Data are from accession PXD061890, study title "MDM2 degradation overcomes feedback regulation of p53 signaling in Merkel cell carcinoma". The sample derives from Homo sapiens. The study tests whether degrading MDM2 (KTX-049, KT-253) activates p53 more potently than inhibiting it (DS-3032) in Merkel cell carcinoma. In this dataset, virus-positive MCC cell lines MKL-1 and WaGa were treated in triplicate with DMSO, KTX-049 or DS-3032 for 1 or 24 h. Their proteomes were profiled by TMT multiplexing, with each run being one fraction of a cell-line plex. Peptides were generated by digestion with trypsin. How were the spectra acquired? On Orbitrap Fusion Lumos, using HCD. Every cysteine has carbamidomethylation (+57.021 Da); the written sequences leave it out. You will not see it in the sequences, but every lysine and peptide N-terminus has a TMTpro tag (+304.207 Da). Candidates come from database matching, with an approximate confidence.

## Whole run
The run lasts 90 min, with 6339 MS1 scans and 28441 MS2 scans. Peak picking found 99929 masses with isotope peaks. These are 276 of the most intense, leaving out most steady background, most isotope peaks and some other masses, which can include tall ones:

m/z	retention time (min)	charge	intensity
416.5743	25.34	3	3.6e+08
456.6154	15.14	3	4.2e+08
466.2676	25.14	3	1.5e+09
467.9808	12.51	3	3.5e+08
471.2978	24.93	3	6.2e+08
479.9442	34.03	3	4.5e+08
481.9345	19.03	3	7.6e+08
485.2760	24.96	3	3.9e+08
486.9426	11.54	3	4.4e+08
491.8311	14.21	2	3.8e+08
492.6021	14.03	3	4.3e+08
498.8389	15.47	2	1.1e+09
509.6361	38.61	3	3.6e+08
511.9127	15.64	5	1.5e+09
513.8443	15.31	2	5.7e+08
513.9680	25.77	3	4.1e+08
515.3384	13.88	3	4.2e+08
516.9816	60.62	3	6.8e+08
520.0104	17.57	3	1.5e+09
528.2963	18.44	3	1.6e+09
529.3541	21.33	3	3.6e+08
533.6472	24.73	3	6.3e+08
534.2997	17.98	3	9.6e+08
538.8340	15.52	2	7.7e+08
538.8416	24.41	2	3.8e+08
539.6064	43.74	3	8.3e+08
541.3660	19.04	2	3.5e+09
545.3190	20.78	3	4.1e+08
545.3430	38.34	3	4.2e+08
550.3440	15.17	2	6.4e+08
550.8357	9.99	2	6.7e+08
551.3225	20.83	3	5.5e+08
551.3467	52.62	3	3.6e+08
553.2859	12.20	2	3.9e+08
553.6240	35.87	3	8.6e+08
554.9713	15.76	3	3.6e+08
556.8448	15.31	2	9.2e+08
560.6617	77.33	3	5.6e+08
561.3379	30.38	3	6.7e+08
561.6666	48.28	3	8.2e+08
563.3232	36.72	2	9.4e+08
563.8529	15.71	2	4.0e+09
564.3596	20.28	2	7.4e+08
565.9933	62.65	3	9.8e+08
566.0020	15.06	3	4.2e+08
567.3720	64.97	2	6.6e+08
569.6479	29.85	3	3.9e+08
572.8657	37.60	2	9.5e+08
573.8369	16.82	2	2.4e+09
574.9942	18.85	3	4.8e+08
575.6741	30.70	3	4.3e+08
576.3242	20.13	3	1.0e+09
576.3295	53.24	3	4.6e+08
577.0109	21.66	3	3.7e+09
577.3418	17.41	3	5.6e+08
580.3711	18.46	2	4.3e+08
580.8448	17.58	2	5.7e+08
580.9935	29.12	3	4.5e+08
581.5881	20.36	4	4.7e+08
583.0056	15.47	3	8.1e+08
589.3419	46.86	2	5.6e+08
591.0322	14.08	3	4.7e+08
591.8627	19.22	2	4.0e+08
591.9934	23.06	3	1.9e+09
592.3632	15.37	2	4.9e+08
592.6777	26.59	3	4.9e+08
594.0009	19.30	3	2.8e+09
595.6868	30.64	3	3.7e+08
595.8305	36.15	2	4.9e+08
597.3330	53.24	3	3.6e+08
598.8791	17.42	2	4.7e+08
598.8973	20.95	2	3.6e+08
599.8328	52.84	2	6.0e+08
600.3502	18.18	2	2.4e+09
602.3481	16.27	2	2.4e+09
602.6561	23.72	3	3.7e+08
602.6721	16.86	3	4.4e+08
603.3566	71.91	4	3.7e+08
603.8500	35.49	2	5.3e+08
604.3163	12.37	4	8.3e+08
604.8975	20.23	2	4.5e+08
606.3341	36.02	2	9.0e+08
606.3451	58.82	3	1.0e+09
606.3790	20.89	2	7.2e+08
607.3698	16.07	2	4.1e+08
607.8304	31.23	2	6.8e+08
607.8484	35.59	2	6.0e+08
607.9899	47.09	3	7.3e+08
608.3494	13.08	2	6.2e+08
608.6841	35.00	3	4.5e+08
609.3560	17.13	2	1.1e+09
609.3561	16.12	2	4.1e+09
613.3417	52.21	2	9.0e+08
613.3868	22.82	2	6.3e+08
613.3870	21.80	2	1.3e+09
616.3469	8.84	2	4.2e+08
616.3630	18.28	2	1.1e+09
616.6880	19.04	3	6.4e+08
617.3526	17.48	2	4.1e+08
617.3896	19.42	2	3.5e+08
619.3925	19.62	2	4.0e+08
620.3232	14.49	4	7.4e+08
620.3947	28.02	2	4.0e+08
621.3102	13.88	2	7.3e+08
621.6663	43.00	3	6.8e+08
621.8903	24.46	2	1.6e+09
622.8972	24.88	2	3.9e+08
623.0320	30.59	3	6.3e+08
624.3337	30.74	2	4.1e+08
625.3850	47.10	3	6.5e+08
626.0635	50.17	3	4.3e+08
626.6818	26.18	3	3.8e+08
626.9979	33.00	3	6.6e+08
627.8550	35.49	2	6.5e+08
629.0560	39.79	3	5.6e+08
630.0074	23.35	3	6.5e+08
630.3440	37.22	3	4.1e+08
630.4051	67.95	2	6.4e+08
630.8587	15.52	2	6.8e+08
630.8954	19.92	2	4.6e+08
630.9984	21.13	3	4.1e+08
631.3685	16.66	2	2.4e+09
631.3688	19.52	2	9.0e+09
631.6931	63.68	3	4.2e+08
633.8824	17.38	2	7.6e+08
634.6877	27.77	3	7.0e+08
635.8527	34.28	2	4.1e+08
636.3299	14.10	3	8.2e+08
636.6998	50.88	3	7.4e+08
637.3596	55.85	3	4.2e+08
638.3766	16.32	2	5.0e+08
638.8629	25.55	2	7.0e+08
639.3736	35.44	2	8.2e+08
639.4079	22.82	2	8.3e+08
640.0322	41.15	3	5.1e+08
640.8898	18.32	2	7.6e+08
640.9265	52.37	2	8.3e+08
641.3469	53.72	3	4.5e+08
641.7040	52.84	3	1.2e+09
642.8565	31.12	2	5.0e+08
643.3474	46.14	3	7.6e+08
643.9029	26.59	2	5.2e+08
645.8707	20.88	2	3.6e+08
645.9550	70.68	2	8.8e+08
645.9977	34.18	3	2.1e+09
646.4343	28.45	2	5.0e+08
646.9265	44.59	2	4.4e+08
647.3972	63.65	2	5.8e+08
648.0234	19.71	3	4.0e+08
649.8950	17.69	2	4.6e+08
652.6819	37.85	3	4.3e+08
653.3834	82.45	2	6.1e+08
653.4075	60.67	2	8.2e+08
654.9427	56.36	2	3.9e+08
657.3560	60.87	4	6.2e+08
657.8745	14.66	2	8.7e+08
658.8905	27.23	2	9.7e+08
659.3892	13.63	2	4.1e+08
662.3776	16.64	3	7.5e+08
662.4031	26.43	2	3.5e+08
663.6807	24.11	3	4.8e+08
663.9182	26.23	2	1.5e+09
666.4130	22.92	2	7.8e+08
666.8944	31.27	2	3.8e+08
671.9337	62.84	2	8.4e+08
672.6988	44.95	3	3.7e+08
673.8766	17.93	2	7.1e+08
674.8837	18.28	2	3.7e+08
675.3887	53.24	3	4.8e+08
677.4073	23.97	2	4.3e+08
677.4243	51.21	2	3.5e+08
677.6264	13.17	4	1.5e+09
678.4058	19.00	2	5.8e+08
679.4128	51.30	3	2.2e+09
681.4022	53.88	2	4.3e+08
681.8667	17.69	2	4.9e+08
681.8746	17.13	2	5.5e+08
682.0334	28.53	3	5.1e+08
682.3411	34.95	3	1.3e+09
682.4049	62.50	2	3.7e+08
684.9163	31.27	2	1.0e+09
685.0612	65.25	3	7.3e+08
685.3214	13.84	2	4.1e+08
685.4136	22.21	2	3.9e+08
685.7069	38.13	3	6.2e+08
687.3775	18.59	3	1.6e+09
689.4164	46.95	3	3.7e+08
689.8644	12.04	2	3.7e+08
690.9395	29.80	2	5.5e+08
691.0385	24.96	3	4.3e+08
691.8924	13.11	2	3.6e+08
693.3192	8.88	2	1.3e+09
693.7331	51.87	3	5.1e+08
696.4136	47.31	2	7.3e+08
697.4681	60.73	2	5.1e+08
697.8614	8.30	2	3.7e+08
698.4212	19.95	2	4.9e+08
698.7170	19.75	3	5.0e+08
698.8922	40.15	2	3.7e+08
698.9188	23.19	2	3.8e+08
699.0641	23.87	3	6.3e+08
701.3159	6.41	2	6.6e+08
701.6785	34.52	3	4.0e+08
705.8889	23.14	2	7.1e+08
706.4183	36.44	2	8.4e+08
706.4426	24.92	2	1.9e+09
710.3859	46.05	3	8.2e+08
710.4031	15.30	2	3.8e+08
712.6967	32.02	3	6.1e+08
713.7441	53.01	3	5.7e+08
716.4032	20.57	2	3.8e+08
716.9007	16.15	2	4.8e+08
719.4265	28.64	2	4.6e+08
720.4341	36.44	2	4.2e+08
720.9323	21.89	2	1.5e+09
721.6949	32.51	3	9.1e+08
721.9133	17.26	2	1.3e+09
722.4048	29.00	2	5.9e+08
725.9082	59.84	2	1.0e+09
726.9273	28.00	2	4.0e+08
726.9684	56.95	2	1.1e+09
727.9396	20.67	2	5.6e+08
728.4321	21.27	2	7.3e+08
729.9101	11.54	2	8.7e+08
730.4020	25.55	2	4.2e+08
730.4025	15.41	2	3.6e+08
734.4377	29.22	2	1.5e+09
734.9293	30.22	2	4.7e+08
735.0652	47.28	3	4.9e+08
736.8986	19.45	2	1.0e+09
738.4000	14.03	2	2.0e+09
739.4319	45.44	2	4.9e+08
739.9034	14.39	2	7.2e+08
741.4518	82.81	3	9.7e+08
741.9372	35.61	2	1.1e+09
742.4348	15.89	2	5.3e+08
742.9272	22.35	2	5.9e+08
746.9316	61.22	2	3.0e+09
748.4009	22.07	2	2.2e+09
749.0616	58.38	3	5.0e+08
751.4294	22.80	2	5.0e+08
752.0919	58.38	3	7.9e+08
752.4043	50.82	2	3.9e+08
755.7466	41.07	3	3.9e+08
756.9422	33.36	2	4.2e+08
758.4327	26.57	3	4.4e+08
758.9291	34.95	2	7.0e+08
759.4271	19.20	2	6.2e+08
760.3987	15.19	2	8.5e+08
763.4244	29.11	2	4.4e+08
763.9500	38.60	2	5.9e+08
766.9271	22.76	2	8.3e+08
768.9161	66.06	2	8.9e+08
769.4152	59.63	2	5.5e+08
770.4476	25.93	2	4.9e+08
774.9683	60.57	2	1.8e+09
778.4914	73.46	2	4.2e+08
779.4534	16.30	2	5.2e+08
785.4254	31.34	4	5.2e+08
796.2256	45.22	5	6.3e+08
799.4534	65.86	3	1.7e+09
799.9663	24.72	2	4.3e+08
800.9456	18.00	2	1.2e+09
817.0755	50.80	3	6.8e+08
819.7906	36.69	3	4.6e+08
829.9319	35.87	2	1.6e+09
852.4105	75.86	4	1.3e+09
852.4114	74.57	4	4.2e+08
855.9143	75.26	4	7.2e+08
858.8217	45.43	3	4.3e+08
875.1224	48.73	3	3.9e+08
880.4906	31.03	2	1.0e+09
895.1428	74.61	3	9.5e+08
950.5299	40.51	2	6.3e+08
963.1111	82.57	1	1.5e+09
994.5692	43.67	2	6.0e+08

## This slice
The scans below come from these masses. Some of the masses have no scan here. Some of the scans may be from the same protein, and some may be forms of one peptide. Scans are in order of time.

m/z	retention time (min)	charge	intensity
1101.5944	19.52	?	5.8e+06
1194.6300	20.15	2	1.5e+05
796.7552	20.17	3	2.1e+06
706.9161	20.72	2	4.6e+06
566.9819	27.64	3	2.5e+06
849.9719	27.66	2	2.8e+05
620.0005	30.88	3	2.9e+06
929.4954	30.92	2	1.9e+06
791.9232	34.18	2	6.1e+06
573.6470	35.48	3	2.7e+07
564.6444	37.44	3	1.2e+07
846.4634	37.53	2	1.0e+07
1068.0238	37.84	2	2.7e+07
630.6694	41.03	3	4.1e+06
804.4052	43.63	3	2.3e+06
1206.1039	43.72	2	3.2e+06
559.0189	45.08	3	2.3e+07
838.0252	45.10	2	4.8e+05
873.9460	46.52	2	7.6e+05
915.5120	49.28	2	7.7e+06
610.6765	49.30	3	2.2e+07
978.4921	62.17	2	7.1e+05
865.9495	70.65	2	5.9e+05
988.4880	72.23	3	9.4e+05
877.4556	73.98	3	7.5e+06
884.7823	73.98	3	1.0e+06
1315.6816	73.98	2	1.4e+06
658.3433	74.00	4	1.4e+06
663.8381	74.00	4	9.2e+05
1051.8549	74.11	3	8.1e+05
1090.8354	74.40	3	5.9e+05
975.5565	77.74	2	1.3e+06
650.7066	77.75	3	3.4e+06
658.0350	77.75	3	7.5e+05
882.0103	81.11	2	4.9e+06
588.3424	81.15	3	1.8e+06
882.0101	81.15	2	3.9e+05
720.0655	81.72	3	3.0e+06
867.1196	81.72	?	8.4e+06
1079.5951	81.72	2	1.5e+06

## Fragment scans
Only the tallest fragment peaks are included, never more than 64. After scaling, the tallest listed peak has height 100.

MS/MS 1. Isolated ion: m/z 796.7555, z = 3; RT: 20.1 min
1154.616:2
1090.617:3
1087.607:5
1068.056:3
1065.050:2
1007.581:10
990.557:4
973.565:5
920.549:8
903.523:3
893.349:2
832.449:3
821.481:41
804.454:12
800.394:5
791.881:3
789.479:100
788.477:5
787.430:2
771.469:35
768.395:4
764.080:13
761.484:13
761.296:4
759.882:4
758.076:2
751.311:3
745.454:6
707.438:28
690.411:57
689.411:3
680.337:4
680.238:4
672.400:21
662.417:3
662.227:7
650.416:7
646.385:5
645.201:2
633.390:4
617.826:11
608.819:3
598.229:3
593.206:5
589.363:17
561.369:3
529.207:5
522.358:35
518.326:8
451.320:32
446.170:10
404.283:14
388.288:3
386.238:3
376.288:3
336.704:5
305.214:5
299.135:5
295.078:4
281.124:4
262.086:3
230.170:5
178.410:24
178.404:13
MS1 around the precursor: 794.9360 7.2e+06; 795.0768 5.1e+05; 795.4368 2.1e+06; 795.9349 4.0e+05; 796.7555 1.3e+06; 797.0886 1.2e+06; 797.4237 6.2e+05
Assignments:
| m/z | ion |
|---|---|
| 451.32 | y1 |
| 522.36 | y2 |
| 650.42 | y3 |
| 707.44 | y4 |
| 821.48 | y5 |
| 920.55 | y6 |
| 1007.58 | y7 |
| 1154.62 | y8 |
| 800.39 | y12++ |
| 404.28 | b1 |
| 518.33 | b2 |
| 589.36 | b3 |
| 690.41 | b4 |
| 789.48 | b5 |
| 973.57 | b7 |
| 1087.61 | b8 |
| 633.39 | y3-NH3 |
| 804.45 | y5-NH3 |
| 903.52 | y6-NH3 |
| 990.56 | y7-NH3 |
| 1090.62 | y8-CH4SO |
| 768.40 | y12-CH4SO++ |
| 791.88 | y12-NH3++ |
| 672.40 | b4-H2O |
| 771.47 | b5-H2O |
| 376.29 | a1 |
| 561.37 | a3 |
| 662.42 | a4 |
| 761.48 | a5 |
| 262.09 | int. NM[Oxidation] |
| 281.12 | int. PSN-H2O |
| 295.08 | int. M[Oxidation]M[Oxidation] |
| 299.14 | int. PSN |
| 446.17 | int. PSNM[Oxidation] |
| 593.21 | int. PSNM[Oxidation]M[Oxidation] |
| 680.24 | int. PSNM[Oxidation]M[Oxidation]S |
| 305.21 | intact tag |
Peptide candidates: {"VNATVPSNM[Oxidation]M[Oxidation]SVNGQAK": "99%"}
Protein: Golgi resident protein GCP60 (ACBD3, Q9H3P7)

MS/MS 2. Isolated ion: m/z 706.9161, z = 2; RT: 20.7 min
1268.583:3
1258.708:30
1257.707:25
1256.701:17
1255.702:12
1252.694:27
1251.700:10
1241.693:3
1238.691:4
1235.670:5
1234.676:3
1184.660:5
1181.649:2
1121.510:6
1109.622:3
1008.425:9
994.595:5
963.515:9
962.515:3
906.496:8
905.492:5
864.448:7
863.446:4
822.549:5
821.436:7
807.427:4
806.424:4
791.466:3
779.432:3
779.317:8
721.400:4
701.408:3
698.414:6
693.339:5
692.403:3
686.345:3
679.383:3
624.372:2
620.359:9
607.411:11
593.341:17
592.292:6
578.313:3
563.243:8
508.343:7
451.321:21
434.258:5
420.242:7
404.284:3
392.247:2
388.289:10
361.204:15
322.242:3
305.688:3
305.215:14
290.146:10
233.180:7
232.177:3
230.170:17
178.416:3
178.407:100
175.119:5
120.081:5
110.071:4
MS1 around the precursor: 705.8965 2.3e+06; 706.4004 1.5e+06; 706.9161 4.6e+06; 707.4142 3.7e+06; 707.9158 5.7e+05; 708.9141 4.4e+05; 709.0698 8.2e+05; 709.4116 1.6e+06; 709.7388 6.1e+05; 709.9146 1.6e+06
Assignments:
| m/z | ion |
|---|---|
| 451.32 | y1 |
| 607.41 | y3 |
| 420.24 | b1 |
| 592.29 | b3 |
| 693.34 | b4 |
| 806.42 | b5 |
| 863.45 | b6 |
| 962.52 | b7 |
| 392.25 | a1 |
| 305.22 | intact tag |
| 807.43 | b5 isotope |
Peptide candidates: {"DGDTIGVK": "90%"}
Protein: Ubiquitin carboxyl-terminal hydrolase 40 (USP40, Q9NVE5)

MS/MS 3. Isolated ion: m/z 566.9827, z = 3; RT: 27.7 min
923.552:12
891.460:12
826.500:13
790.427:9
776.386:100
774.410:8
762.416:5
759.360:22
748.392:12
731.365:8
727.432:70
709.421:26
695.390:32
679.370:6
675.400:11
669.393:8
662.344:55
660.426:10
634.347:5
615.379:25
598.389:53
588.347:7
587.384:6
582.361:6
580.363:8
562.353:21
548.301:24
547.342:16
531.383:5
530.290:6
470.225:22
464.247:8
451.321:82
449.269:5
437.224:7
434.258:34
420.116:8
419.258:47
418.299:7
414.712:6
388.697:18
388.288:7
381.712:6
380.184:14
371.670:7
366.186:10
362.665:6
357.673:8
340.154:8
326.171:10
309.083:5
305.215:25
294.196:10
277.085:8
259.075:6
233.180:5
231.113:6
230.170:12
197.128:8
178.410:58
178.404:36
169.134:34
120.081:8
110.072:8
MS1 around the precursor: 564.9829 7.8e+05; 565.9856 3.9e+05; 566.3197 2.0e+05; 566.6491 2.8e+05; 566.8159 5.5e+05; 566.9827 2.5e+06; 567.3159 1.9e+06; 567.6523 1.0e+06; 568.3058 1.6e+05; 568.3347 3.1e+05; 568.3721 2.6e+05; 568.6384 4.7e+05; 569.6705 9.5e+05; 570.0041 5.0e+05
Assignments:
| m/z | ion |
|---|---|
| 451.32 | y1 |
| 598.39 | y2 |
| 727.43 | y3 |
| 826.50 | y4 |
| 923.55 | y5 |
| 434.26 | b1 |
| 548.30 | b2 |
| 662.34 | b3 |
| 776.39 | b4 |
| 709.42 | y3-H2O |
| 530.29 | b2-H2O |
| 759.36 | b4-NH3 |
| 634.35 | a3 |
| 748.39 | a4 |
| 169.13 | int. PV-CO |
| 197.13 | int. PV |
| 326.17 | int. PVE |
| 120.08 | imm(F) |
| 305.22 | intact tag |
Peptide candidates: {"ENNNPVEFK": "99%"}
Protein: Little elongation complex subunit 1 (ICE1, Q9Y2F5)

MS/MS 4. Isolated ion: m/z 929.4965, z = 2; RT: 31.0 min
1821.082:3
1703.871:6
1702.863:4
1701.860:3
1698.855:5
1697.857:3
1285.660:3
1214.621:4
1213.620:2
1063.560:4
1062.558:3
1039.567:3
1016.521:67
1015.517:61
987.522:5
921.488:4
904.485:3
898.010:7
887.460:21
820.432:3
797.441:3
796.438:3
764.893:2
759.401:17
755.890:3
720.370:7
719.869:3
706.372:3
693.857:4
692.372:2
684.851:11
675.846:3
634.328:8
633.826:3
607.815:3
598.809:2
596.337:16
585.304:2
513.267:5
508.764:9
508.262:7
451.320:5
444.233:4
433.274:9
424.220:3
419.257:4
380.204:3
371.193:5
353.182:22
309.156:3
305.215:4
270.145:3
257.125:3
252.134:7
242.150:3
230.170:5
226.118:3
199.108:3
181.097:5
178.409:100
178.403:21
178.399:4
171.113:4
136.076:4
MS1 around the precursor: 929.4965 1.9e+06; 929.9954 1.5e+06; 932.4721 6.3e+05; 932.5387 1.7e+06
Assignments:
| m/z | ion |
|---|---|
| 451.32 | y1 |
| 796.44 | y4 |
| 720.37 | y9++ |
| 419.26 | b1 |
| 692.37 | b3 |
| 820.43 | b4 |
| 1062.56 | b6 |
| 305.22 | intact tag |
Peptide candidates: {"NLCQLESEEK": "90%"}
Protein: Ubiquitin carboxyl-terminal hydrolase 40 (USP40, Q9NVE5)

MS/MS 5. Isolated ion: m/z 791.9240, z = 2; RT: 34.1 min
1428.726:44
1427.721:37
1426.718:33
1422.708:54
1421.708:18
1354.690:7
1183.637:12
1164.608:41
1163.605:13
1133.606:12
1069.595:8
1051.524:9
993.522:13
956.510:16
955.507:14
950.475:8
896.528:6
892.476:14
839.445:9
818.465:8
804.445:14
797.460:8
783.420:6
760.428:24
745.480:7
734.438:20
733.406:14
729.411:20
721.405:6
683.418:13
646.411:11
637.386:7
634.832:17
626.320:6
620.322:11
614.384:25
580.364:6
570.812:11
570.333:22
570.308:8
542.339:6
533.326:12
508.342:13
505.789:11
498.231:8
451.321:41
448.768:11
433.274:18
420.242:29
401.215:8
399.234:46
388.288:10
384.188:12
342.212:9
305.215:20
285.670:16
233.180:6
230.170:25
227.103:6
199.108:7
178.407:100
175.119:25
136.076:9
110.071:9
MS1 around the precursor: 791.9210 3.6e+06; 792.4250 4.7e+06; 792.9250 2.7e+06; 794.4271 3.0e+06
Assignments:
| m/z | ion |
|---|---|
| 175.12 | y1 |
| 401.22 | y3 |
| 1163.61 | y10 |
| 420.24 | b1 |
| 533.33 | b2 |
| 721.41 | b4 |
| 955.51 | b6 |
| 384.19 | y3-NH3 |
| 498.23 | y4-NH3 |
| 136.08 | imm(Y) |
| 305.22 | intact tag |
| 956.51 | b6 isotope |
Peptide candidates: {"DLTSYAINPER": "99%"}
Protein: BEN domain-containing protein 3 (BEND3, Q5T5X7)
Further peaks fit a co-eluting peptide: DLIVSGDEK/2 at m/z 792.46, with y1 451.32, y2 580.36, b3 646.41, b4 745.48, y5 839.45, b8 1133.61

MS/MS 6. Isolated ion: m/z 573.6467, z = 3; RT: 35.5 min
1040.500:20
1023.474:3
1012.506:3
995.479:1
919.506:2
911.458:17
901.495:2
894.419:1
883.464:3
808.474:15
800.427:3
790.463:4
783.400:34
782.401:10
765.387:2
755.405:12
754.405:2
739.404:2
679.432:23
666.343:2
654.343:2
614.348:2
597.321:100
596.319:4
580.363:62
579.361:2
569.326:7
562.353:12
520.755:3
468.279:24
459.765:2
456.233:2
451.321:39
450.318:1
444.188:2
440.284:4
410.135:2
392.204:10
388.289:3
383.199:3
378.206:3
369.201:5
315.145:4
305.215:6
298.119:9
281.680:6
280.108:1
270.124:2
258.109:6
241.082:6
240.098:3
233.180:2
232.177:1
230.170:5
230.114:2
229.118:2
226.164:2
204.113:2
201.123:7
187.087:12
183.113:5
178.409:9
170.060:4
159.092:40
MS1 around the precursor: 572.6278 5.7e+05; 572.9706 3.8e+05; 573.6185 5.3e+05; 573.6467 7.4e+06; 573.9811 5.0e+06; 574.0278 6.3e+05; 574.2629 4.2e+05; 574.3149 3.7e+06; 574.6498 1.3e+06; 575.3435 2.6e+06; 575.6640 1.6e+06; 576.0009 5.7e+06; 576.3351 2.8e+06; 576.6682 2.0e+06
Assignments:
| m/z | ion |
|---|---|
| 451.32 | y1 |
| 226.16 | y1++ |
| 580.36 | y2 |
| 679.43 | y3 |
| 808.47 | y4 |
| 468.28 | b1 |
| 597.32 | b2 |
| 783.40 | b3 |
| 911.46 | b4 |
| 1040.50 | b5 |
| 562.35 | y2-H2O |
| 281.68 | y2-H2O++ |
| 790.46 | y4-H2O |
| 919.51 | y5-NH3 |
| 459.77 | y5-H2O++ |
| 765.39 | b3-H2O |
| 1023.47 | b5-NH3 |
| 440.28 | a1 |
| 569.33 | a2 |
| 755.41 | a3 |
| 883.46 | a4 |
| 1012.51 | a5 |
| 201.12 | int. EV-CO |
| 229.12 | int. EV |
| 230.11 | int. QE-CO |
| 240.10 | int. QE-H2O |
| 258.11 | int. QE |
| 315.15 | int. WQ |
| 444.19 | int. EWQ |
| 159.09 | imm(W) |
| 305.22 | intact tag |
Peptide candidates: {"YEWQEVEK": "99%"}
Protein: Cyclin-dependent kinase inhibitor 1B (CDKN1B, P46527)

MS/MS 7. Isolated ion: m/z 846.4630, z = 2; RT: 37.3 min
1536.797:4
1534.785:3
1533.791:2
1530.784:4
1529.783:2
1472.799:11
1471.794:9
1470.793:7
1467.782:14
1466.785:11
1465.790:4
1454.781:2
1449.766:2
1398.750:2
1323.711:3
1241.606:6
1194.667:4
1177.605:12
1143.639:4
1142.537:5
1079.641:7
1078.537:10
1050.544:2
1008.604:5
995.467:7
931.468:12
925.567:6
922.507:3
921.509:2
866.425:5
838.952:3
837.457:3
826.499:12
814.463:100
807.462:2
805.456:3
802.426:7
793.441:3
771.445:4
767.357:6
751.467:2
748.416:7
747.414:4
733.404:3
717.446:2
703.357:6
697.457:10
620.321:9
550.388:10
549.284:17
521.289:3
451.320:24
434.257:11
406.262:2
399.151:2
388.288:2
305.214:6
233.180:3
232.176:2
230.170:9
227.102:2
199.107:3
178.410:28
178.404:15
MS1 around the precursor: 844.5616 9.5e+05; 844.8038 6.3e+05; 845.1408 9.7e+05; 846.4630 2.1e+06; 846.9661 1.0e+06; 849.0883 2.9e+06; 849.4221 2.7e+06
Assignments:
| m/z | ion |
|---|---|
| 451.32 | y1 |
| 550.39 | y2 |
| 697.46 | y3 |
| 826.50 | y4 |
| 925.57 | y5 |
| 1143.64 | y7 |
| 434.26 | b1 |
| 549.28 | b2 |
| 620.32 | b3 |
| 767.36 | b4 |
| 866.43 | b5 |
| 995.47 | b6 |
| 1142.54 | b7 |
| 1241.61 | b8 |
| 1008.60 | y6-CH4SO |
| 1079.64 | y7-CH4SO |
| 1194.67 | y8-CH4SO |
| 703.36 | b4-CH4SO |
| 802.43 | b5-CH4SO |
| 931.47 | b6-CH4SO |
| 1078.54 | b7-CH4SO |
| 1177.61 | b8-CH4SO |
| 406.26 | a1 |
| 521.29 | a2 |
| 814.46 | p-CH4SO++ |
| 837.46 | p-H2O++ |
| 305.21 | intact tag |
Peptide candidates: {"EDAM[Oxidation]VEFVK": "99%"}
Protein: Golgi resident protein GCP60 (ACBD3, Q9H3P7)

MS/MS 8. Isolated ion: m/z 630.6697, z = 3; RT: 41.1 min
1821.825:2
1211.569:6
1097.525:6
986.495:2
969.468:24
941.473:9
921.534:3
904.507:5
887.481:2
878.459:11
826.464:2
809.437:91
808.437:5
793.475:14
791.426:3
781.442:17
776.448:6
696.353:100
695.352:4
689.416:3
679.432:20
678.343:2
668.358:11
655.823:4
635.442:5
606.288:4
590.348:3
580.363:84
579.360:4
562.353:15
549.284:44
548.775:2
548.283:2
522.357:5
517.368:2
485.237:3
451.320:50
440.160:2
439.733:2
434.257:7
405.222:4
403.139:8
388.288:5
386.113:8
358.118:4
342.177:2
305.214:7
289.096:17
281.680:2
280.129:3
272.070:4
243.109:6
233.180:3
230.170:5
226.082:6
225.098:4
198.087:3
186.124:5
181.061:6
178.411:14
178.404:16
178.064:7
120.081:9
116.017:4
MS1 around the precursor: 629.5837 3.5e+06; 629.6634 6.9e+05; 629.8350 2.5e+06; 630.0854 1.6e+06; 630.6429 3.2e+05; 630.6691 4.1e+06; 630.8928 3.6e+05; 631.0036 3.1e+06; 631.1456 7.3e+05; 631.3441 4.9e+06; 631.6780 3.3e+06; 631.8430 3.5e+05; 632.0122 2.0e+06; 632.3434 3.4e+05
Assignments:
| m/z | ion |
|---|---|
| 451.32 | y1 |
| 580.36 | y2 |
| 679.43 | y3 |
| 793.48 | y4 |
| 921.53 | y5 |
| 434.26 | b1 |
| 549.28 | b2 |
| 696.35 | b3 |
| 809.44 | b4 |
| 969.47 | b5 |
| 1097.53 | b6 |
| 1211.57 | b7 |
| 562.35 | y2-H2O |
| 281.68 | y2-H2O++ |
| 776.45 | y4-NH3 |
| 904.51 | y5-NH3 |
| 678.34 | b3-H2O |
| 791.43 | b4-H2O |
| 668.36 | a3 |
| 781.44 | a4 |
| 941.47 | a5 |
| 243.11 | int. QN |
| 289.10 | int. CQ |
| 342.18 | int. QNV |
| 403.14 | int. CQN |
| 120.08 | imm(F) |
| 305.21 | intact tag |
Peptide candidates: {"EDFLCQNVEK": "99%"}
Protein: Little elongation complex subunit 1 (ICE1, Q9Y2F5)

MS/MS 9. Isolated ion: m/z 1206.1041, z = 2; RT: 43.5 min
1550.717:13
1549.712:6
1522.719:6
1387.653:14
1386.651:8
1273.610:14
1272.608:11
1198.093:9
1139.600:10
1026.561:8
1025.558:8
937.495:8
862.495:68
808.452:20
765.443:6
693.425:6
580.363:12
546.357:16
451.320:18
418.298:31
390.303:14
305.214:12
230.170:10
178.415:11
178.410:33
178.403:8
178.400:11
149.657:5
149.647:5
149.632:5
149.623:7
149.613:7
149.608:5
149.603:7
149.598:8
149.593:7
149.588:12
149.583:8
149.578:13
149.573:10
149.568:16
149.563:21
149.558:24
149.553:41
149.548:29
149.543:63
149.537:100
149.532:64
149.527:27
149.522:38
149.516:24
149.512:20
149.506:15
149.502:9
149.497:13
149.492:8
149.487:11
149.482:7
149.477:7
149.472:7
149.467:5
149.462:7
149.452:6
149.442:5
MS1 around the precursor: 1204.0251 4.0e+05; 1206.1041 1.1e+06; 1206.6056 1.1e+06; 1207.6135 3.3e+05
Assignments:
| m/z | ion |
|---|---|
| 451.32 | y1 |
| 580.36 | y2 |
| 765.44 | y4 |
| 862.50 | y5 |
| 1025.56 | y6 |
| 1139.60 | y7 |
| 418.30 | b1 |
| 546.36 | b2 |
| 693.43 | b3 |
| 808.45 | b4 |
| 937.50 | b5 |
| 1272.61 | b8 |
| 1386.65 | b9 |
| 1549.71 | b10 |
| 390.30 | a1 |
| 305.21 | intact tag |
| 1026.56 | y6 isotope |
| 1273.61 | b8 isotope |
| 1387.65 | b9 isotope |
Peptide candidates: {"IQFDEGYDNYPGQEK": "99%"}
Protein: Small ribosomal subunit protein mS31 (MRPS31, Q92665)

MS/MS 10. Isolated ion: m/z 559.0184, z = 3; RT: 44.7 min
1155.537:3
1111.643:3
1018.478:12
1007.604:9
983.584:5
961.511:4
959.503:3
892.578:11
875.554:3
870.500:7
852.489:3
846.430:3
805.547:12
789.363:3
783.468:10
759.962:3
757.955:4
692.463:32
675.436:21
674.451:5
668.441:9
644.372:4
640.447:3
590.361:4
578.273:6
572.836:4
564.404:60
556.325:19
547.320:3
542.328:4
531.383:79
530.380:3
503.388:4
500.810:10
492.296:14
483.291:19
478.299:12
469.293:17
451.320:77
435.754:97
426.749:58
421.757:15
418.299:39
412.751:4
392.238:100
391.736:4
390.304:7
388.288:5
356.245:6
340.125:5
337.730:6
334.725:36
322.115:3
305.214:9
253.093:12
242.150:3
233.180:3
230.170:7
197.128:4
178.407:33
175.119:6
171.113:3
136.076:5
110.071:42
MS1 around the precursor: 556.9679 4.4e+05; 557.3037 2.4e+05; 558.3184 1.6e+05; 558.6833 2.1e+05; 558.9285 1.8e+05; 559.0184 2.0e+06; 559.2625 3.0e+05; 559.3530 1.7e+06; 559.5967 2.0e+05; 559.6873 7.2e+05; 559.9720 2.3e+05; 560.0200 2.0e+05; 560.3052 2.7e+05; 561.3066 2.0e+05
Assignments:
| m/z | ion |
|---|---|
| 451.32 | y1 |
| 564.40 | y2 |
| 692.46 | y3 |
| 805.55 | y4 |
| 892.58 | y5 |
| 1007.60 | y6 |
| 572.84 | y7++ |
| 418.30 | b1 |
| 531.38 | b2 |
| 668.44 | b3 |
| 334.73 | b3++ |
| 783.47 | b4 |
| 392.24 | b4++ |
| 870.50 | b5 |
| 435.75 | b5++ |
| 983.58 | b6 |
| 492.30 | b6++ |
| 1111.64 | b7 |
| 556.33 | b7++ |
| 674.45 | y3-H2O |
| 675.44 | y3-NH3 |
| 875.55 | y5-NH3 |
| 852.49 | b5-H2O |
| 426.75 | b5-H2O++ |
| 483.29 | b6-H2O++ |
| 547.32 | b7-H2O++ |
| 390.30 | a1 |
| 503.39 | a2 |
| 640.45 | a3 |
| 242.15 | int. LQ |
| 253.09 | int. HD |
| 322.12 | int. HDS-H2O |
| 340.13 | int. HDS |
| 110.07 | imm(H) |
| 305.21 | intact tag |
Peptide candidates: {"IIHDSLQLK": "99%"}
Protein: RNA N(6)-adenosine-methyltransferase METTL16 (METTL16, Q86W50)

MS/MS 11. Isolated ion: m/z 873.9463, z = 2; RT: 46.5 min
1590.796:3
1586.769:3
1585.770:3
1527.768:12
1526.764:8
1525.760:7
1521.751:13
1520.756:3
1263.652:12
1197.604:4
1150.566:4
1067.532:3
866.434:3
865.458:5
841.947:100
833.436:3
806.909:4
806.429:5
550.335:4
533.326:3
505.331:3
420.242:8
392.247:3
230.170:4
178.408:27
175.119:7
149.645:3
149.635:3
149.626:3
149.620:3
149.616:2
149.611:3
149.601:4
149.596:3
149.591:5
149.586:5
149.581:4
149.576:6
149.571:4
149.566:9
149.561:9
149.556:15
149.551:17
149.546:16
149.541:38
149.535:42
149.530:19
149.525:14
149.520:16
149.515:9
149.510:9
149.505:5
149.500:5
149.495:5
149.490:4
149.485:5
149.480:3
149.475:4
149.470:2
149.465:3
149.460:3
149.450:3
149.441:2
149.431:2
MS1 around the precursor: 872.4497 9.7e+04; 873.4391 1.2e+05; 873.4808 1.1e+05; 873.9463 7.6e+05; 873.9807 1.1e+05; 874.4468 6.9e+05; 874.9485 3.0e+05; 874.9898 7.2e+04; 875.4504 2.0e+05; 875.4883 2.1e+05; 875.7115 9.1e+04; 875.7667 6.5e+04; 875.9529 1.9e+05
Assignments:
| m/z | ion |
|---|---|
| 175.12 | y1 |
| 1067.53 | y8 |
| 420.24 | b1 |
| 533.33 | b2 |
| 1150.57 | y9-CH4SO |
| 1263.65 | y10-CH4SO |
| 392.25 | a1 |
| 505.33 | a2 |
| 841.95 | p-CH4SO++ |
Peptide candidates: {"DLM[Oxidation]NQLCTYIR": "90%"}
Protein: RNA N(6)-adenosine-methyltransferase METTL16 (METTL16, Q86W50)

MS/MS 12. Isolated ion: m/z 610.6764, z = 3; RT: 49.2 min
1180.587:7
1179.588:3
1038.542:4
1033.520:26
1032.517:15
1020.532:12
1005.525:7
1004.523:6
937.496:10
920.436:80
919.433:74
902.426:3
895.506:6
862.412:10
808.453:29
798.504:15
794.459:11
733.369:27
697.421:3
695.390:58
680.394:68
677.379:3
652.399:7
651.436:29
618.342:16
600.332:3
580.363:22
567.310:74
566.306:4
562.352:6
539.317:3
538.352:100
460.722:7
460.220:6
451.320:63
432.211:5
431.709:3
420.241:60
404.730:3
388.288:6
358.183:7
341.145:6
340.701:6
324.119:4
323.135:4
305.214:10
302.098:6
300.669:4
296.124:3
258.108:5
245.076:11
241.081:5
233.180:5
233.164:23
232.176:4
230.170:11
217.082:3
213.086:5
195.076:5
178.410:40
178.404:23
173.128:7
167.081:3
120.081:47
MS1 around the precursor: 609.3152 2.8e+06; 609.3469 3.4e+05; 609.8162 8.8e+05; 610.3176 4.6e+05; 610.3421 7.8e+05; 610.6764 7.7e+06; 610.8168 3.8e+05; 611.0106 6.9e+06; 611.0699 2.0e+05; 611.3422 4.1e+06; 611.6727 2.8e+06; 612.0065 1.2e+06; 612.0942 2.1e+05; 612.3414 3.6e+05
Assignments:
| m/z | ion |
|---|---|
| 451.32 | y1 |
| 538.35 | y2 |
| 651.44 | y3 |
| 798.50 | y4 |
| 420.24 | b1 |
| 618.34 | b3 |
| 733.37 | b4 |
| 862.41 | b5 |
| 919.43 | b6 |
| 1032.52 | b7 |
| 1179.59 | b8 |
| 600.33 | b3-H2O |
| 1004.52 | a7 |
| 217.08 | int. TD |
| 245.08 | int. DE |
| 302.10 | int. DEG |
| 120.08 | imm(F) |
| 305.21 | intact tag |
| 920.44 | b6 isotope |
Peptide candidates: {"DPTDEGIFISK": "99%"}
Protein: Protein scribble homolog (SCRIB, Q14160)

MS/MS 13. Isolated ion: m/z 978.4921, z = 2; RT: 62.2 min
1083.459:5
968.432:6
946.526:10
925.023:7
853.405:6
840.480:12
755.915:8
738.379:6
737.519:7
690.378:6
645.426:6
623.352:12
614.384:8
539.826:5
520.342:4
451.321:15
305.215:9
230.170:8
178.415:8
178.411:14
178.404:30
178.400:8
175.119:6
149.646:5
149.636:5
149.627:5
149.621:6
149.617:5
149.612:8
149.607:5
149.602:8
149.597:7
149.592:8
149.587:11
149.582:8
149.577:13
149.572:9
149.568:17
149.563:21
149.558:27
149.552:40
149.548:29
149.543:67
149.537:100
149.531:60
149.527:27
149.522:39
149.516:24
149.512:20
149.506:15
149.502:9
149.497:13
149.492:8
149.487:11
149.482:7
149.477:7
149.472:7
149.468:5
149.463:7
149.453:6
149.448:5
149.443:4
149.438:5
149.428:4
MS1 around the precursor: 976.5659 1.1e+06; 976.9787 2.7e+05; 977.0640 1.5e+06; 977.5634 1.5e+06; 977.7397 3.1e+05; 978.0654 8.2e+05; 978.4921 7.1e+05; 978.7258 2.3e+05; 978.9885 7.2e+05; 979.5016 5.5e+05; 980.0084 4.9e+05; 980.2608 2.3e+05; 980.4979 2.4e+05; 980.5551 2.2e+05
Assignments:
| m/z | ion |
|---|---|
| 175.12 | y1 |
| 623.35 | y5 |
| 738.38 | y6 |
| 853.41 | y7 |
| 968.43 | y8 |
| 1083.46 | y9 |
| 645.43 | b3 |
| 305.22 | intact tag |
Peptide candidates: {"NLLIDDDDDFSTIR": "90%"}
Protein: Ubiquitin carboxyl-terminal hydrolase 40 (USP40, Q9NVE5)

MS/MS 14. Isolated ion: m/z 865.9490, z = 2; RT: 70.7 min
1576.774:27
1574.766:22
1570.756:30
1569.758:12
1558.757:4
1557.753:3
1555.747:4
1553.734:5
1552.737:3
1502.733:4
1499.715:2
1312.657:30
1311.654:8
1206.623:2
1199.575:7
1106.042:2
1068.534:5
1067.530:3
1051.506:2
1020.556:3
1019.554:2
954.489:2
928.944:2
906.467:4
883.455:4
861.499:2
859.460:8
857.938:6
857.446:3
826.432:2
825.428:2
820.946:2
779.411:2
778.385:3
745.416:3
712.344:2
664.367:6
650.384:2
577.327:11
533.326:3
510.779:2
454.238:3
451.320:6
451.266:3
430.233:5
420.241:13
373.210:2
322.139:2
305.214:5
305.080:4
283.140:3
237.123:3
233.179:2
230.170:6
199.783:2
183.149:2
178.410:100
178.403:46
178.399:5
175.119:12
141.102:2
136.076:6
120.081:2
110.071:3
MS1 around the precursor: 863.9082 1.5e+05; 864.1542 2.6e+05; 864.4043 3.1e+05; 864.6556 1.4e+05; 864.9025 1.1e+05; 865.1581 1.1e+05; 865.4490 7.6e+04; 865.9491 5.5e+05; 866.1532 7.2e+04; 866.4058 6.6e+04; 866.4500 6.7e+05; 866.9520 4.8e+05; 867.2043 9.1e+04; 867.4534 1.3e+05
Against scan 11, the neutral mass is about 15.99 Da lighter. Shared peaks include that scan's b1, b2, y1 and y8.
Assignments:
| m/z | ion |
|---|---|
| 175.12 | y1 |
| 451.27 | y3 |
| 712.34 | y5 |
| 825.43 | y6 |
| 1067.53 | y8 |
| 1311.65 | y10 |
| 420.24 | b1 |
| 533.33 | b2 |
| 664.37 | b3 |
| 906.47 | b5 |
| 1019.55 | b6 |
| 136.08 | imm(Y) |
| 305.21 | intact tag |
Peptide candidates: {"DLMNQLCTYIR": "90%"}
Protein: RNA N(6)-adenosine-methyltransferase METTL16 (METTL16, Q86W50)

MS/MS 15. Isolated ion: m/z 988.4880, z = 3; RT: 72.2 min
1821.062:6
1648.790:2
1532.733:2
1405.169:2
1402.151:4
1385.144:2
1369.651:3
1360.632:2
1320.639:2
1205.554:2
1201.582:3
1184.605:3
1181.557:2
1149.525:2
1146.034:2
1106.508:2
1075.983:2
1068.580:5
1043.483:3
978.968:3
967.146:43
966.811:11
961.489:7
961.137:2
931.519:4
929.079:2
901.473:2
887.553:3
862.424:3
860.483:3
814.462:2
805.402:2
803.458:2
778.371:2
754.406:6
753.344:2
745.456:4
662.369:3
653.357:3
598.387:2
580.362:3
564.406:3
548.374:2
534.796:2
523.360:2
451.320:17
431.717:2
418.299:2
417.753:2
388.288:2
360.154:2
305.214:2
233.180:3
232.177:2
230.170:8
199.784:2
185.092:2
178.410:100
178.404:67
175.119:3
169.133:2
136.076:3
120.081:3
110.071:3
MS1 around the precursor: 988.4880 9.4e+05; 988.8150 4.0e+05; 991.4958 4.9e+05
Assignments: no assignments
Peptide candidates: no reliable match

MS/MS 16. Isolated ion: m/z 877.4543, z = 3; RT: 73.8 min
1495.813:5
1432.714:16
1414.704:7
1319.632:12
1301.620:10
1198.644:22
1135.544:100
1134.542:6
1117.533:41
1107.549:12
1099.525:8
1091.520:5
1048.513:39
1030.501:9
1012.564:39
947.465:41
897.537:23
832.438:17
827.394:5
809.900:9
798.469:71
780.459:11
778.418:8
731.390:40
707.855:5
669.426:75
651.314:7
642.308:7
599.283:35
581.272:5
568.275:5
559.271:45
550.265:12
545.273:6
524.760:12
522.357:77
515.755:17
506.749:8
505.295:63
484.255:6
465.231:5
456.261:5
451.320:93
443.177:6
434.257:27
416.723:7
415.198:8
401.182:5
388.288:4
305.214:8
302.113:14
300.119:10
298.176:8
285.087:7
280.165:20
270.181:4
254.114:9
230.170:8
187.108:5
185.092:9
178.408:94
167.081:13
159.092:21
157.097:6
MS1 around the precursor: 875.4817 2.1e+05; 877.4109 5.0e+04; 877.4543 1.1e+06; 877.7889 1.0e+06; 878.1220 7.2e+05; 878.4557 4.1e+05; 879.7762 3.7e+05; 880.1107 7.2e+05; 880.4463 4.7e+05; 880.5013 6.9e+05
Assignments:
| m/z | ion |
|---|---|
| 451.32 | y1 |
| 522.36 | y2 |
| 669.43 | y3 |
| 798.47 | y4 |
| 897.54 | y5 |
| 1012.56 | y6 |
| 1198.64 | y7 |
| 1495.81 | y10 |
| 434.26 | b1 |
| 505.30 | b2 |
| 731.39 | b4 |
| 832.44 | b5 |
| 947.47 | b6 |
| 1048.51 | b7 |
| 1135.54 | b8 |
| 1319.63 | b10 |
| 1432.71 | b11 |
| 780.46 | y4-H2O |
| 1030.50 | b7-H2O |
| 1117.53 | b8-H2O |
| 1301.62 | b10-H2O |
| 1414.70 | b11-H2O |
| 1107.55 | a8 |
| 157.10 | int. SP-CO |
| 167.08 | int. SP-H2O |
| 185.09 | int. SP |
| 280.17 | int. PSL-H2O |
| 298.18 | int. PSL |
| 302.11 | int. WD |
| 401.18 | int. WDV |
| 415.20 | int. LWD |
| 443.18 | int. PETD |
| 484.26 | int. PSLW |
| 599.28 | int. PSLWD |
| 159.09 | imm(W) |
| 305.21 | intact tag |
Peptide candidates: {"EAPETDTSPSLWDVEFAK": "99%"}
Protein: Small ribosomal subunit protein mS31 (MRPS31, Q92665)

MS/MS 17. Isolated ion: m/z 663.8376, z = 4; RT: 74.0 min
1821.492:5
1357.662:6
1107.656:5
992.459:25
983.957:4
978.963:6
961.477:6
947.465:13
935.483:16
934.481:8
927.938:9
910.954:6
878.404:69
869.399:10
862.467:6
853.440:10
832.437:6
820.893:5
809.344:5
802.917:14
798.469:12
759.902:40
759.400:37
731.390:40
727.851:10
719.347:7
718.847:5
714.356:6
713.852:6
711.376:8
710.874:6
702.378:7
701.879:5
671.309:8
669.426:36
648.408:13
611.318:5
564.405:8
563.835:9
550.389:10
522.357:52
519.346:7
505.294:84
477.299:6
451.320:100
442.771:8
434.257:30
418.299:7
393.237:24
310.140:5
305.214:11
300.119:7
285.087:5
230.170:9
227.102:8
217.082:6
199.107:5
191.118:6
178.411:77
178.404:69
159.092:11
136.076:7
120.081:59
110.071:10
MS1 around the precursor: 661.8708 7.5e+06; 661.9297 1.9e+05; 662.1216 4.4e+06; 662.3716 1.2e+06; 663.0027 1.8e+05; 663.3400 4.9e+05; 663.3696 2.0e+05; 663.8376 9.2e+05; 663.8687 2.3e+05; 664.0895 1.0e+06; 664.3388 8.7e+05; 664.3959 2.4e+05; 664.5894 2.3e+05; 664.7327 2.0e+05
Compared with scan 16, the neutral mass is about 21.98 Da heavier. Recurring here: that scan's b2, b4, b5, b6, y1, y2, y3 and y4.
Assignments:
| m/z | ion |
|---|---|
| 451.32 | y1 |
| 522.36 | y2 |
| 669.43 | y3 |
| 798.47 | y4 |
| 710.87 | y9++ |
| 759.40 | y10++ |
| 802.92 | y11++ |
| 853.44 | y12++ |
| 910.95 | y13++ |
| 961.48 | y14++ |
| 434.26 | b1 |
| 505.29 | b2 |
| 731.39 | b4 |
| 832.44 | b5 |
| 947.47 | b6 |
| 477.30 | a2 |
| 199.11 | int. PE-CO |
| 217.08 | int. TD |
| 227.10 | int. PE |
| 120.08 | imm(F) |
| 159.09 | imm(W) |
| 305.21 | intact tag |
| 711.38 | y9++ isotope |
| 759.90 | y10++ isotope |
Peptide candidates: {"EAPETDTSPSLWDVEFAK plus a sodium ion in place of a proton (+21.982 Da), site not determined": "90%"}
Protein: Small ribosomal subunit protein mS31 (MRPS31, Q92665)

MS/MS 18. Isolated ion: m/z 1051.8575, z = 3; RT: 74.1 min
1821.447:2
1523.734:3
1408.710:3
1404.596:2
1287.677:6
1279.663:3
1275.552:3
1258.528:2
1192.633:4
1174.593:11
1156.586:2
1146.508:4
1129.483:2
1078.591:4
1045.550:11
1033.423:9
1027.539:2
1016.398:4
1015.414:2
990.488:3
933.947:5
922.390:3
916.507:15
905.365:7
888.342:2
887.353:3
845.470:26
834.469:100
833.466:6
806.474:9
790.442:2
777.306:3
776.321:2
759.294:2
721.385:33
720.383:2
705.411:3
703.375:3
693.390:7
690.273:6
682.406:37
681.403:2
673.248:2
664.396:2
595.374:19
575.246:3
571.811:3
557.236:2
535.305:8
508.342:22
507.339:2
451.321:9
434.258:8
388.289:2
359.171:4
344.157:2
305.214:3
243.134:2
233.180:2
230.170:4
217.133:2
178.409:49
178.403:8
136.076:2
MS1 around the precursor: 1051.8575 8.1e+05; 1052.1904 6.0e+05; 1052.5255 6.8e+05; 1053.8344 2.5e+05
Assignments:
| m/z | ion |
|---|---|
| 451.32 | y1 |
| 508.34 | y2 |
| 595.37 | y3 |
| 682.41 | y4 |
| 845.47 | y5 |
| 916.51 | y6 |
| 1045.55 | y7 |
| 1174.59 | y8 |
| 1287.68 | y9 |
| 434.26 | b1 |
| 535.31 | b2 |
| 721.39 | b3 |
| 834.47 | b4 |
| 1078.59 | b6 |
| 1192.63 | b7 |
| 1279.66 | b8 |
| 1408.71 | b9 |
| 1523.73 | b10 |
| 664.40 | y4-H2O |
| 1027.54 | y7-H2O |
| 1156.59 | y8-H2O |
| 703.38 | b3-H2O |
| 693.39 | a3 |
| 806.47 | a4 |
| 243.13 | int. LE |
| 344.16 | int. SQQ |
| 359.17 | int. PFN |
| 575.25 | int. PFNSE |
| 690.27 | int. PFNSED |
| 136.08 | imm(Y) |
| 305.21 | intact tag |
Peptide candidates: {"ETWIPFNSEDSQQLEEAYSSGK": "99%"}
Protein: Triacylglycerol hydrolase DDHD2 (DDHD2, O94830)

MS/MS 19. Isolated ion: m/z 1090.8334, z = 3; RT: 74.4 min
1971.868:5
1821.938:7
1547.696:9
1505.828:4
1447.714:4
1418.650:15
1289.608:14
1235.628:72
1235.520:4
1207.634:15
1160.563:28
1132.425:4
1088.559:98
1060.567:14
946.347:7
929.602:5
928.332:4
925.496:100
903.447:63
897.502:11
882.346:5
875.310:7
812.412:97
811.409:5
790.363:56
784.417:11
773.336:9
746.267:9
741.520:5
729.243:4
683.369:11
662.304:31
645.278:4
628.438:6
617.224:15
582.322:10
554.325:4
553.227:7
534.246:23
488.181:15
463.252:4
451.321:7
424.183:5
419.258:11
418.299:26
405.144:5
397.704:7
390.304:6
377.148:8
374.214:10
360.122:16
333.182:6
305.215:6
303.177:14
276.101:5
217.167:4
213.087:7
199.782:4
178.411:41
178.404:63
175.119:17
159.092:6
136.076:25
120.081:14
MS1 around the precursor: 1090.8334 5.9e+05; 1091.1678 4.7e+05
Assignments:
| m/z | ion |
|---|---|
| 175.12 | y1 |
| 303.18 | y2 |
| 374.21 | y3 |
| 534.25 | y4 |
| 662.30 | y5 |
| 790.36 | y6 |
| 903.45 | y7 |
| 1160.56 | y9 |
| 1289.61 | y10 |
| 1418.65 | y11 |
| 1547.70 | y12 |
| 419.26 | b1 |
| 582.32 | b2 |
| 683.37 | b3 |
| 812.41 | b4 |
| 925.50 | b5 |
| 1088.56 | b6 |
| 1235.63 | b7 |
| 1447.71 | b9 |
| 645.28 | y5-NH3 |
| 773.34 | y6-NH3 |
| 554.33 | a2 |
| 784.42 | a4 |
| 897.50 | a5 |
| 1060.57 | a6 |
| 1207.63 | a7 |
| 213.09 | int. PD |
| 276.10 | int. M[Oxidation]Q |
| 360.12 | int. PDM[Oxidation] |
| 405.14 | int. M[Oxidation]QE |
| 488.18 | int. PDM[Oxidation]Q |
| 617.22 | int. PDM[Oxidation]QE |
| 746.27 | int. PDM[Oxidation]QEE |
| 120.08 | imm(F) |
| 136.08 | imm(Y) |
| 159.09 | imm(W) |
| 305.22 | intact tag |
Peptide candidates: {"NYTEIYFPDM[Oxidation]QEEEAWLQQCAQR picked at isotope +1": "98%"}
Protein: BEN domain-containing protein 3 (BEND3, Q5T5X7)

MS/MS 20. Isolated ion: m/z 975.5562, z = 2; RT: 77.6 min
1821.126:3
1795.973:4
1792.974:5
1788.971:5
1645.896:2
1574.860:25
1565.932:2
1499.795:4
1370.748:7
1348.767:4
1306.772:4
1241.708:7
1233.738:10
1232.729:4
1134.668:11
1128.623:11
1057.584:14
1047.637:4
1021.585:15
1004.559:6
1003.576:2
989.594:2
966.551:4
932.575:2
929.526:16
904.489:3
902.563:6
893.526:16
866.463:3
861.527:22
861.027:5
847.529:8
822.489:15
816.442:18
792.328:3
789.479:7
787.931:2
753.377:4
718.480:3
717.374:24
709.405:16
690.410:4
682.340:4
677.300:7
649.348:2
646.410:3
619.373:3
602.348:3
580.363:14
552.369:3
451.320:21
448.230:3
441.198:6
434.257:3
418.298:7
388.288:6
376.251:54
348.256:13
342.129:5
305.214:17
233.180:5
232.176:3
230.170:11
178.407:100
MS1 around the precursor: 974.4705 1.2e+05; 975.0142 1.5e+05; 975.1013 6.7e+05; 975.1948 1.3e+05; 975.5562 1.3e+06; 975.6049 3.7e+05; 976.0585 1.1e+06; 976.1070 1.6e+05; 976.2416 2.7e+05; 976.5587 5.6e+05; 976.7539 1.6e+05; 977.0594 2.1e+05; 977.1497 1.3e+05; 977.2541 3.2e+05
Assignments:
| m/z | ion |
|---|---|
| 451.32 | y1 |
| 580.36 | y2 |
| 709.41 | y3 |
| 822.49 | y4 |
| 893.53 | y5 |
| 1021.59 | y6 |
| 1134.67 | y7 |
| 1233.74 | y8 |
| 1348.77 | y9 |
| 1574.86 | y11 |
| 787.93 | y11++ |
| 376.25 | b1 |
| 602.35 | b3 |
| 717.37 | b4 |
| 816.44 | b5 |
| 929.53 | b6 |
| 1057.58 | b7 |
| 1128.62 | b8 |
| 1241.71 | b9 |
| 1370.75 | b10 |
| 1499.80 | b11 |
| 1003.58 | y6-H2O |
| 1004.56 | y6-NH3 |
| 348.26 | a1 |
| 966.55 | p-H2O++ |
| 342.13 | int. PED |
| 441.20 | int. PEDV |
| 682.34 | int. PEDVIQ |
| 305.21 | intact tag |
Peptide candidates: {"APEDVIQALEEK": "99%"}
Protein: RNA N(6)-adenosine-methyltransferase METTL16 (METTL16, Q86W50)

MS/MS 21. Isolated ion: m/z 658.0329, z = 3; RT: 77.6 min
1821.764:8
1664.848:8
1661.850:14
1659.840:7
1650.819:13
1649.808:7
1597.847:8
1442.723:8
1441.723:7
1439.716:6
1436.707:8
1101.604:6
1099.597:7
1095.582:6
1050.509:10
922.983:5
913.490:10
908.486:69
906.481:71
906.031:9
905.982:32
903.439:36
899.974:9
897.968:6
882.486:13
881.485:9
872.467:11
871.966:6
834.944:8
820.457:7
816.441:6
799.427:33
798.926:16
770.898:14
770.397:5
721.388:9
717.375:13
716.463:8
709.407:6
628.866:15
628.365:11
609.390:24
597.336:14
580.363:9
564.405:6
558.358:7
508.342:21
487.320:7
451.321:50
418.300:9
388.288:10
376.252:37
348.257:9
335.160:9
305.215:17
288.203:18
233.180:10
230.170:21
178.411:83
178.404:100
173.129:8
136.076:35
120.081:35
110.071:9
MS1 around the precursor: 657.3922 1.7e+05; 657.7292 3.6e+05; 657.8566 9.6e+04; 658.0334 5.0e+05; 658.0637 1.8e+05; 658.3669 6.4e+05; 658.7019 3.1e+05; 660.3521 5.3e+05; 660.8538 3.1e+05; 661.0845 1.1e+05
Assignments: no assignments
Peptide candidates: none found

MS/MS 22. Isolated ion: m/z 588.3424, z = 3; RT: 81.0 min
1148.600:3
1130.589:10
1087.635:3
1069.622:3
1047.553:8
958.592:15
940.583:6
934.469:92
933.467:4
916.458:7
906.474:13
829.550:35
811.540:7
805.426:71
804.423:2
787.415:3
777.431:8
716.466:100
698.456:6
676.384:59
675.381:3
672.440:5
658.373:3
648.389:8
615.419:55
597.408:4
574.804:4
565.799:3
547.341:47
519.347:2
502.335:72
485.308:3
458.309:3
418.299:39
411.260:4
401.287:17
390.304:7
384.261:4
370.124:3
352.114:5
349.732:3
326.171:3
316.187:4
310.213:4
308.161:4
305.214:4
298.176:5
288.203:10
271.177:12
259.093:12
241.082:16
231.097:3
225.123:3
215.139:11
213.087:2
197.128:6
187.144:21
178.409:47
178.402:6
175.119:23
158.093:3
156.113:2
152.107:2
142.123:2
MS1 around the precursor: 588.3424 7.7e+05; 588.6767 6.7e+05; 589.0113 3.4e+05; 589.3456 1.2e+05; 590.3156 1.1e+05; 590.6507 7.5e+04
Assignments:
| m/z | ion |
|---|---|
| 175.12 | y1 |
| 288.20 | y2 |
| 401.29 | y3 |
| 502.34 | y4 |
| 615.42 | y5 |
| 716.47 | y6 |
| 829.55 | y7 |
| 958.59 | y8 |
| 1087.64 | y9 |
| 418.30 | b1 |
| 547.34 | b2 |
| 676.38 | b3 |
| 805.43 | b4 |
| 934.47 | b5 |
| 1047.55 | b6 |
| 1148.60 | b7 |
| 158.09 | y1-NH3 |
| 271.18 | y2-NH3 |
| 384.26 | y3-NH3 |
| 485.31 | y4-NH3 |
| 597.41 | y5-H2O |
| 698.46 | y6-H2O |
| 349.73 | y6-H2O++ |
| 811.54 | y7-H2O |
| 940.58 | y8-H2O |
| 1069.62 | y9-H2O |
| 658.37 | b3-H2O |
| 787.42 | b4-H2O |
| 916.46 | b5-H2O |
| 1130.59 | b7-H2O |
| 390.30 | a1 |
| 519.35 | a2 |
| 648.39 | a3 |
| 777.43 | a4 |
| 906.47 | a5 |
| 187.14 | int. LT-CO |
| 197.13 | int. LT-H2O |
| 215.14 | int. LT |
| 231.10 | int. EE-CO |
| 241.08 | int. EE-H2O |
| 259.09 | int. EE |
| 298.18 | int. TLT-H2O |
| 316.19 | int. TLT |
| 305.21 | intact tag |
Peptide candidates: {"IEEEELTLTILR": "99%"}
Protein: Protein scribble homolog (SCRIB, Q14160)

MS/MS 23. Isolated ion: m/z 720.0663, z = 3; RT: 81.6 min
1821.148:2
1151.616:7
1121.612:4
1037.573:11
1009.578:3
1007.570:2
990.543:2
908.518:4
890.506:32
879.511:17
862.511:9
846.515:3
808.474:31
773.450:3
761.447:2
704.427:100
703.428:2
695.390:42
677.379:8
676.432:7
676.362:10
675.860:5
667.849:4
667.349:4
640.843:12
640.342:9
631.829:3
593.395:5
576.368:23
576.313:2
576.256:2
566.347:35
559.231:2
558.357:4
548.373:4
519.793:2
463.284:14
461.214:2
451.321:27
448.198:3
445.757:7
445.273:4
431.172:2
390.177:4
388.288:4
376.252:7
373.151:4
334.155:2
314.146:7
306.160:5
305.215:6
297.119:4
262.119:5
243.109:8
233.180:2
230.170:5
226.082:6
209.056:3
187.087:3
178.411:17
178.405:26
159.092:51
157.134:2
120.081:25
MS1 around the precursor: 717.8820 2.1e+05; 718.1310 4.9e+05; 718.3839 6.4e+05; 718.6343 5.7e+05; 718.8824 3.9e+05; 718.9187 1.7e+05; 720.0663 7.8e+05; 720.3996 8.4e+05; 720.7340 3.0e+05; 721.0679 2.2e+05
Assignments:
| m/z | ion |
|---|---|
| 451.32 | y1 |
| 566.35 | y2 |
| 695.39 | y3 |
| 808.47 | y4 |
| 879.51 | y5 |
| 1007.57 | y6 |
| 1121.61 | y7 |
| 376.25 | b1 |
| 463.28 | b2 |
| 576.37 | b3 |
| 704.43 | b4 |
| 890.51 | b5 |
| 1037.57 | b6 |
| 1151.62 | b7 |
| 677.38 | y3-H2O |
| 990.54 | y6-NH3 |
| 445.27 | b2-H2O |
| 558.36 | b3-H2O |
| 548.37 | a3 |
| 676.43 | a4 |
| 862.51 | a5 |
| 1009.58 | a6 |
| 243.11 | int. NQ |
| 262.12 | int. FN |
| 306.16 | int. WF-CO |
| 314.15 | int. NQA |
| 334.16 | int. WF |
| 390.18 | int. FNQ |
| 448.20 | int. WFN |
| 461.21 | int. FNQA |
| 576.26 | int. QWFN |
| 120.08 | imm(F) |
| 159.09 | imm(W) |
| 305.22 | intact tag |
Peptide candidates: {"ASLQWFNQALEDK": "99%"}
Protein: Nuclear envelope pore membrane protein POM 121 (POM121, Q96HA1) (or a close relative)

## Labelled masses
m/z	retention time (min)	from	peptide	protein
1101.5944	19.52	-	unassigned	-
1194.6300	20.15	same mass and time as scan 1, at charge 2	VNATVPSNM[Oxidation]M[Oxidation]SVNGQAK	ACBD3
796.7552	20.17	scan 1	VNATVPSNM[Oxidation]M[Oxidation]SVNGQAK	ACBD3
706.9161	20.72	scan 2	DGDTIGVK	USP40
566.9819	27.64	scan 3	ENNNPVEFK	ICE1
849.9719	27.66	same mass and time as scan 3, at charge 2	ENNNPVEFK	ICE1
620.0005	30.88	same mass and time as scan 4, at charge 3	NLCQLESEEK	USP40
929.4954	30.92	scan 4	NLCQLESEEK	USP40
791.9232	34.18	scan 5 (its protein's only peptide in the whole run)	DLTSYAINPER	BEND3 (rests on one peptide)
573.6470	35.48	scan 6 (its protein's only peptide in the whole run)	YEWQEVEK	CDKN1B (rests on one peptide)
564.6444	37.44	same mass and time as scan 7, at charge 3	EDAM[Oxidation]VEFVK	ACBD3
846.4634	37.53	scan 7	EDAM[Oxidation]VEFVK	ACBD3
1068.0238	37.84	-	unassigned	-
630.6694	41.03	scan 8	EDFLCQNVEK	ICE1
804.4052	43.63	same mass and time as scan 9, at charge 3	IQFDEGYDNYPGQEK	MRPS31
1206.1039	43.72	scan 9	IQFDEGYDNYPGQEK	MRPS31
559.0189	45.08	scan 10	IIHDSLQLK	METTL16
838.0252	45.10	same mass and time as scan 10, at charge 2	IIHDSLQLK	METTL16
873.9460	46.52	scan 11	DLM[Oxidation]NQLCTYIR	METTL16
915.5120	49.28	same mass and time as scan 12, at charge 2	DPTDEGIFISK	SCRIB
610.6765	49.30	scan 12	DPTDEGIFISK	SCRIB
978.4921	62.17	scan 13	NLLIDDDDDFSTIR	USP40
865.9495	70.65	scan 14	DLMNQLCTYIR	METTL16
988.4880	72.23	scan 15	unassigned	-
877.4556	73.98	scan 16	EAPETDTSPSLWDVEFAK	MRPS31
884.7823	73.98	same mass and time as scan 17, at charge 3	EAPETDTSPSLWDVEFAK + a sodium ion in place of a proton (+21.982 Da) (site open)	MRPS31
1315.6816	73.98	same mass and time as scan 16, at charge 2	EAPETDTSPSLWDVEFAK	MRPS31
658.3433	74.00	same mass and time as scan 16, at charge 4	EAPETDTSPSLWDVEFAK	MRPS31
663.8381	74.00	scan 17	EAPETDTSPSLWDVEFAK with a sodium ion in place of a proton (+21.982 Da); the site is not settled	MRPS31
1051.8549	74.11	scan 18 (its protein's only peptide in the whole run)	ETWIPFNSEDSQQLEEAYSSGK	DDHD2 (rests on one peptide)
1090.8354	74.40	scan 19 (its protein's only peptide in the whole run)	NYTEIYFPDM[Oxidation]QEEEAWLQQCAQR picked at isotope +1	BEND3 (rests on one peptide)
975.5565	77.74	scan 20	APEDVIQALEEK	METTL16
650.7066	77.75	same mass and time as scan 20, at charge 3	APEDVIQALEEK	METTL16
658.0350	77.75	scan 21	unassigned	-
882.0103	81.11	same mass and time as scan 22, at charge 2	IEEEELTLTILR	SCRIB
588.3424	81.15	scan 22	IEEEELTLTILR	SCRIB
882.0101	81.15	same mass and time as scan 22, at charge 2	IEEEELTLTILR	SCRIB
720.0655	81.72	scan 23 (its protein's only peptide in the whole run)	ASLQWFNQALEDK	POM121 (or a close relative) (rests on one peptide)
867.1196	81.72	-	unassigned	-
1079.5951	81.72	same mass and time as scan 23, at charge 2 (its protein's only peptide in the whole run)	ASLQWFNQALEDK	POM121 (or a close relative) (rests on one peptide)

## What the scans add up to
- Scans 1 and 7: 2 peptides of Golgi resident protein GCP60 (ACBD3, Q9H3P7). These scans cover residues 155-163 and 323-339 of its 528 residues.
- Scans 2, 4 and 13: 3 peptides of Ubiquitin carboxyl-terminal hydrolase 40 (USP40, Q9NVE5). These scans cover residues 755-764 and 1160-1181 of its 1235 residues.
- Scans 3 and 8: 2 peptides of Little elongation complex subunit 1 (ICE1, Q9Y2F5). These scans cover residues 275-284 and 840-848 of its 2266 residues.
- Scans 5 and 19: 2 peptides of BEN domain-containing protein 3 (BEND3, Q5T5X7). These scans cover residues 453-475 and 669-679 of its 828 residues.
- Scans 9, 16 and 17: 2 peptides of Small ribosomal subunit protein mS31 (MRPS31, Q92665). These scans cover residues 226-240 and 267-284 of its 395 residues.
- Scans 10, 11, 14 and 20: 3 peptides of RNA N(6)-adenosine-methyltransferase METTL16 (METTL16, Q86W50). These scans cover residues 231-239, 398-409 and 542-552 of its 562 residues.
- Scans 12 and 22: 2 peptides of Protein scribble homolog (SCRIB, Q14160). These scans cover residues 722-733 and 1128-1138 of its 1655 residues.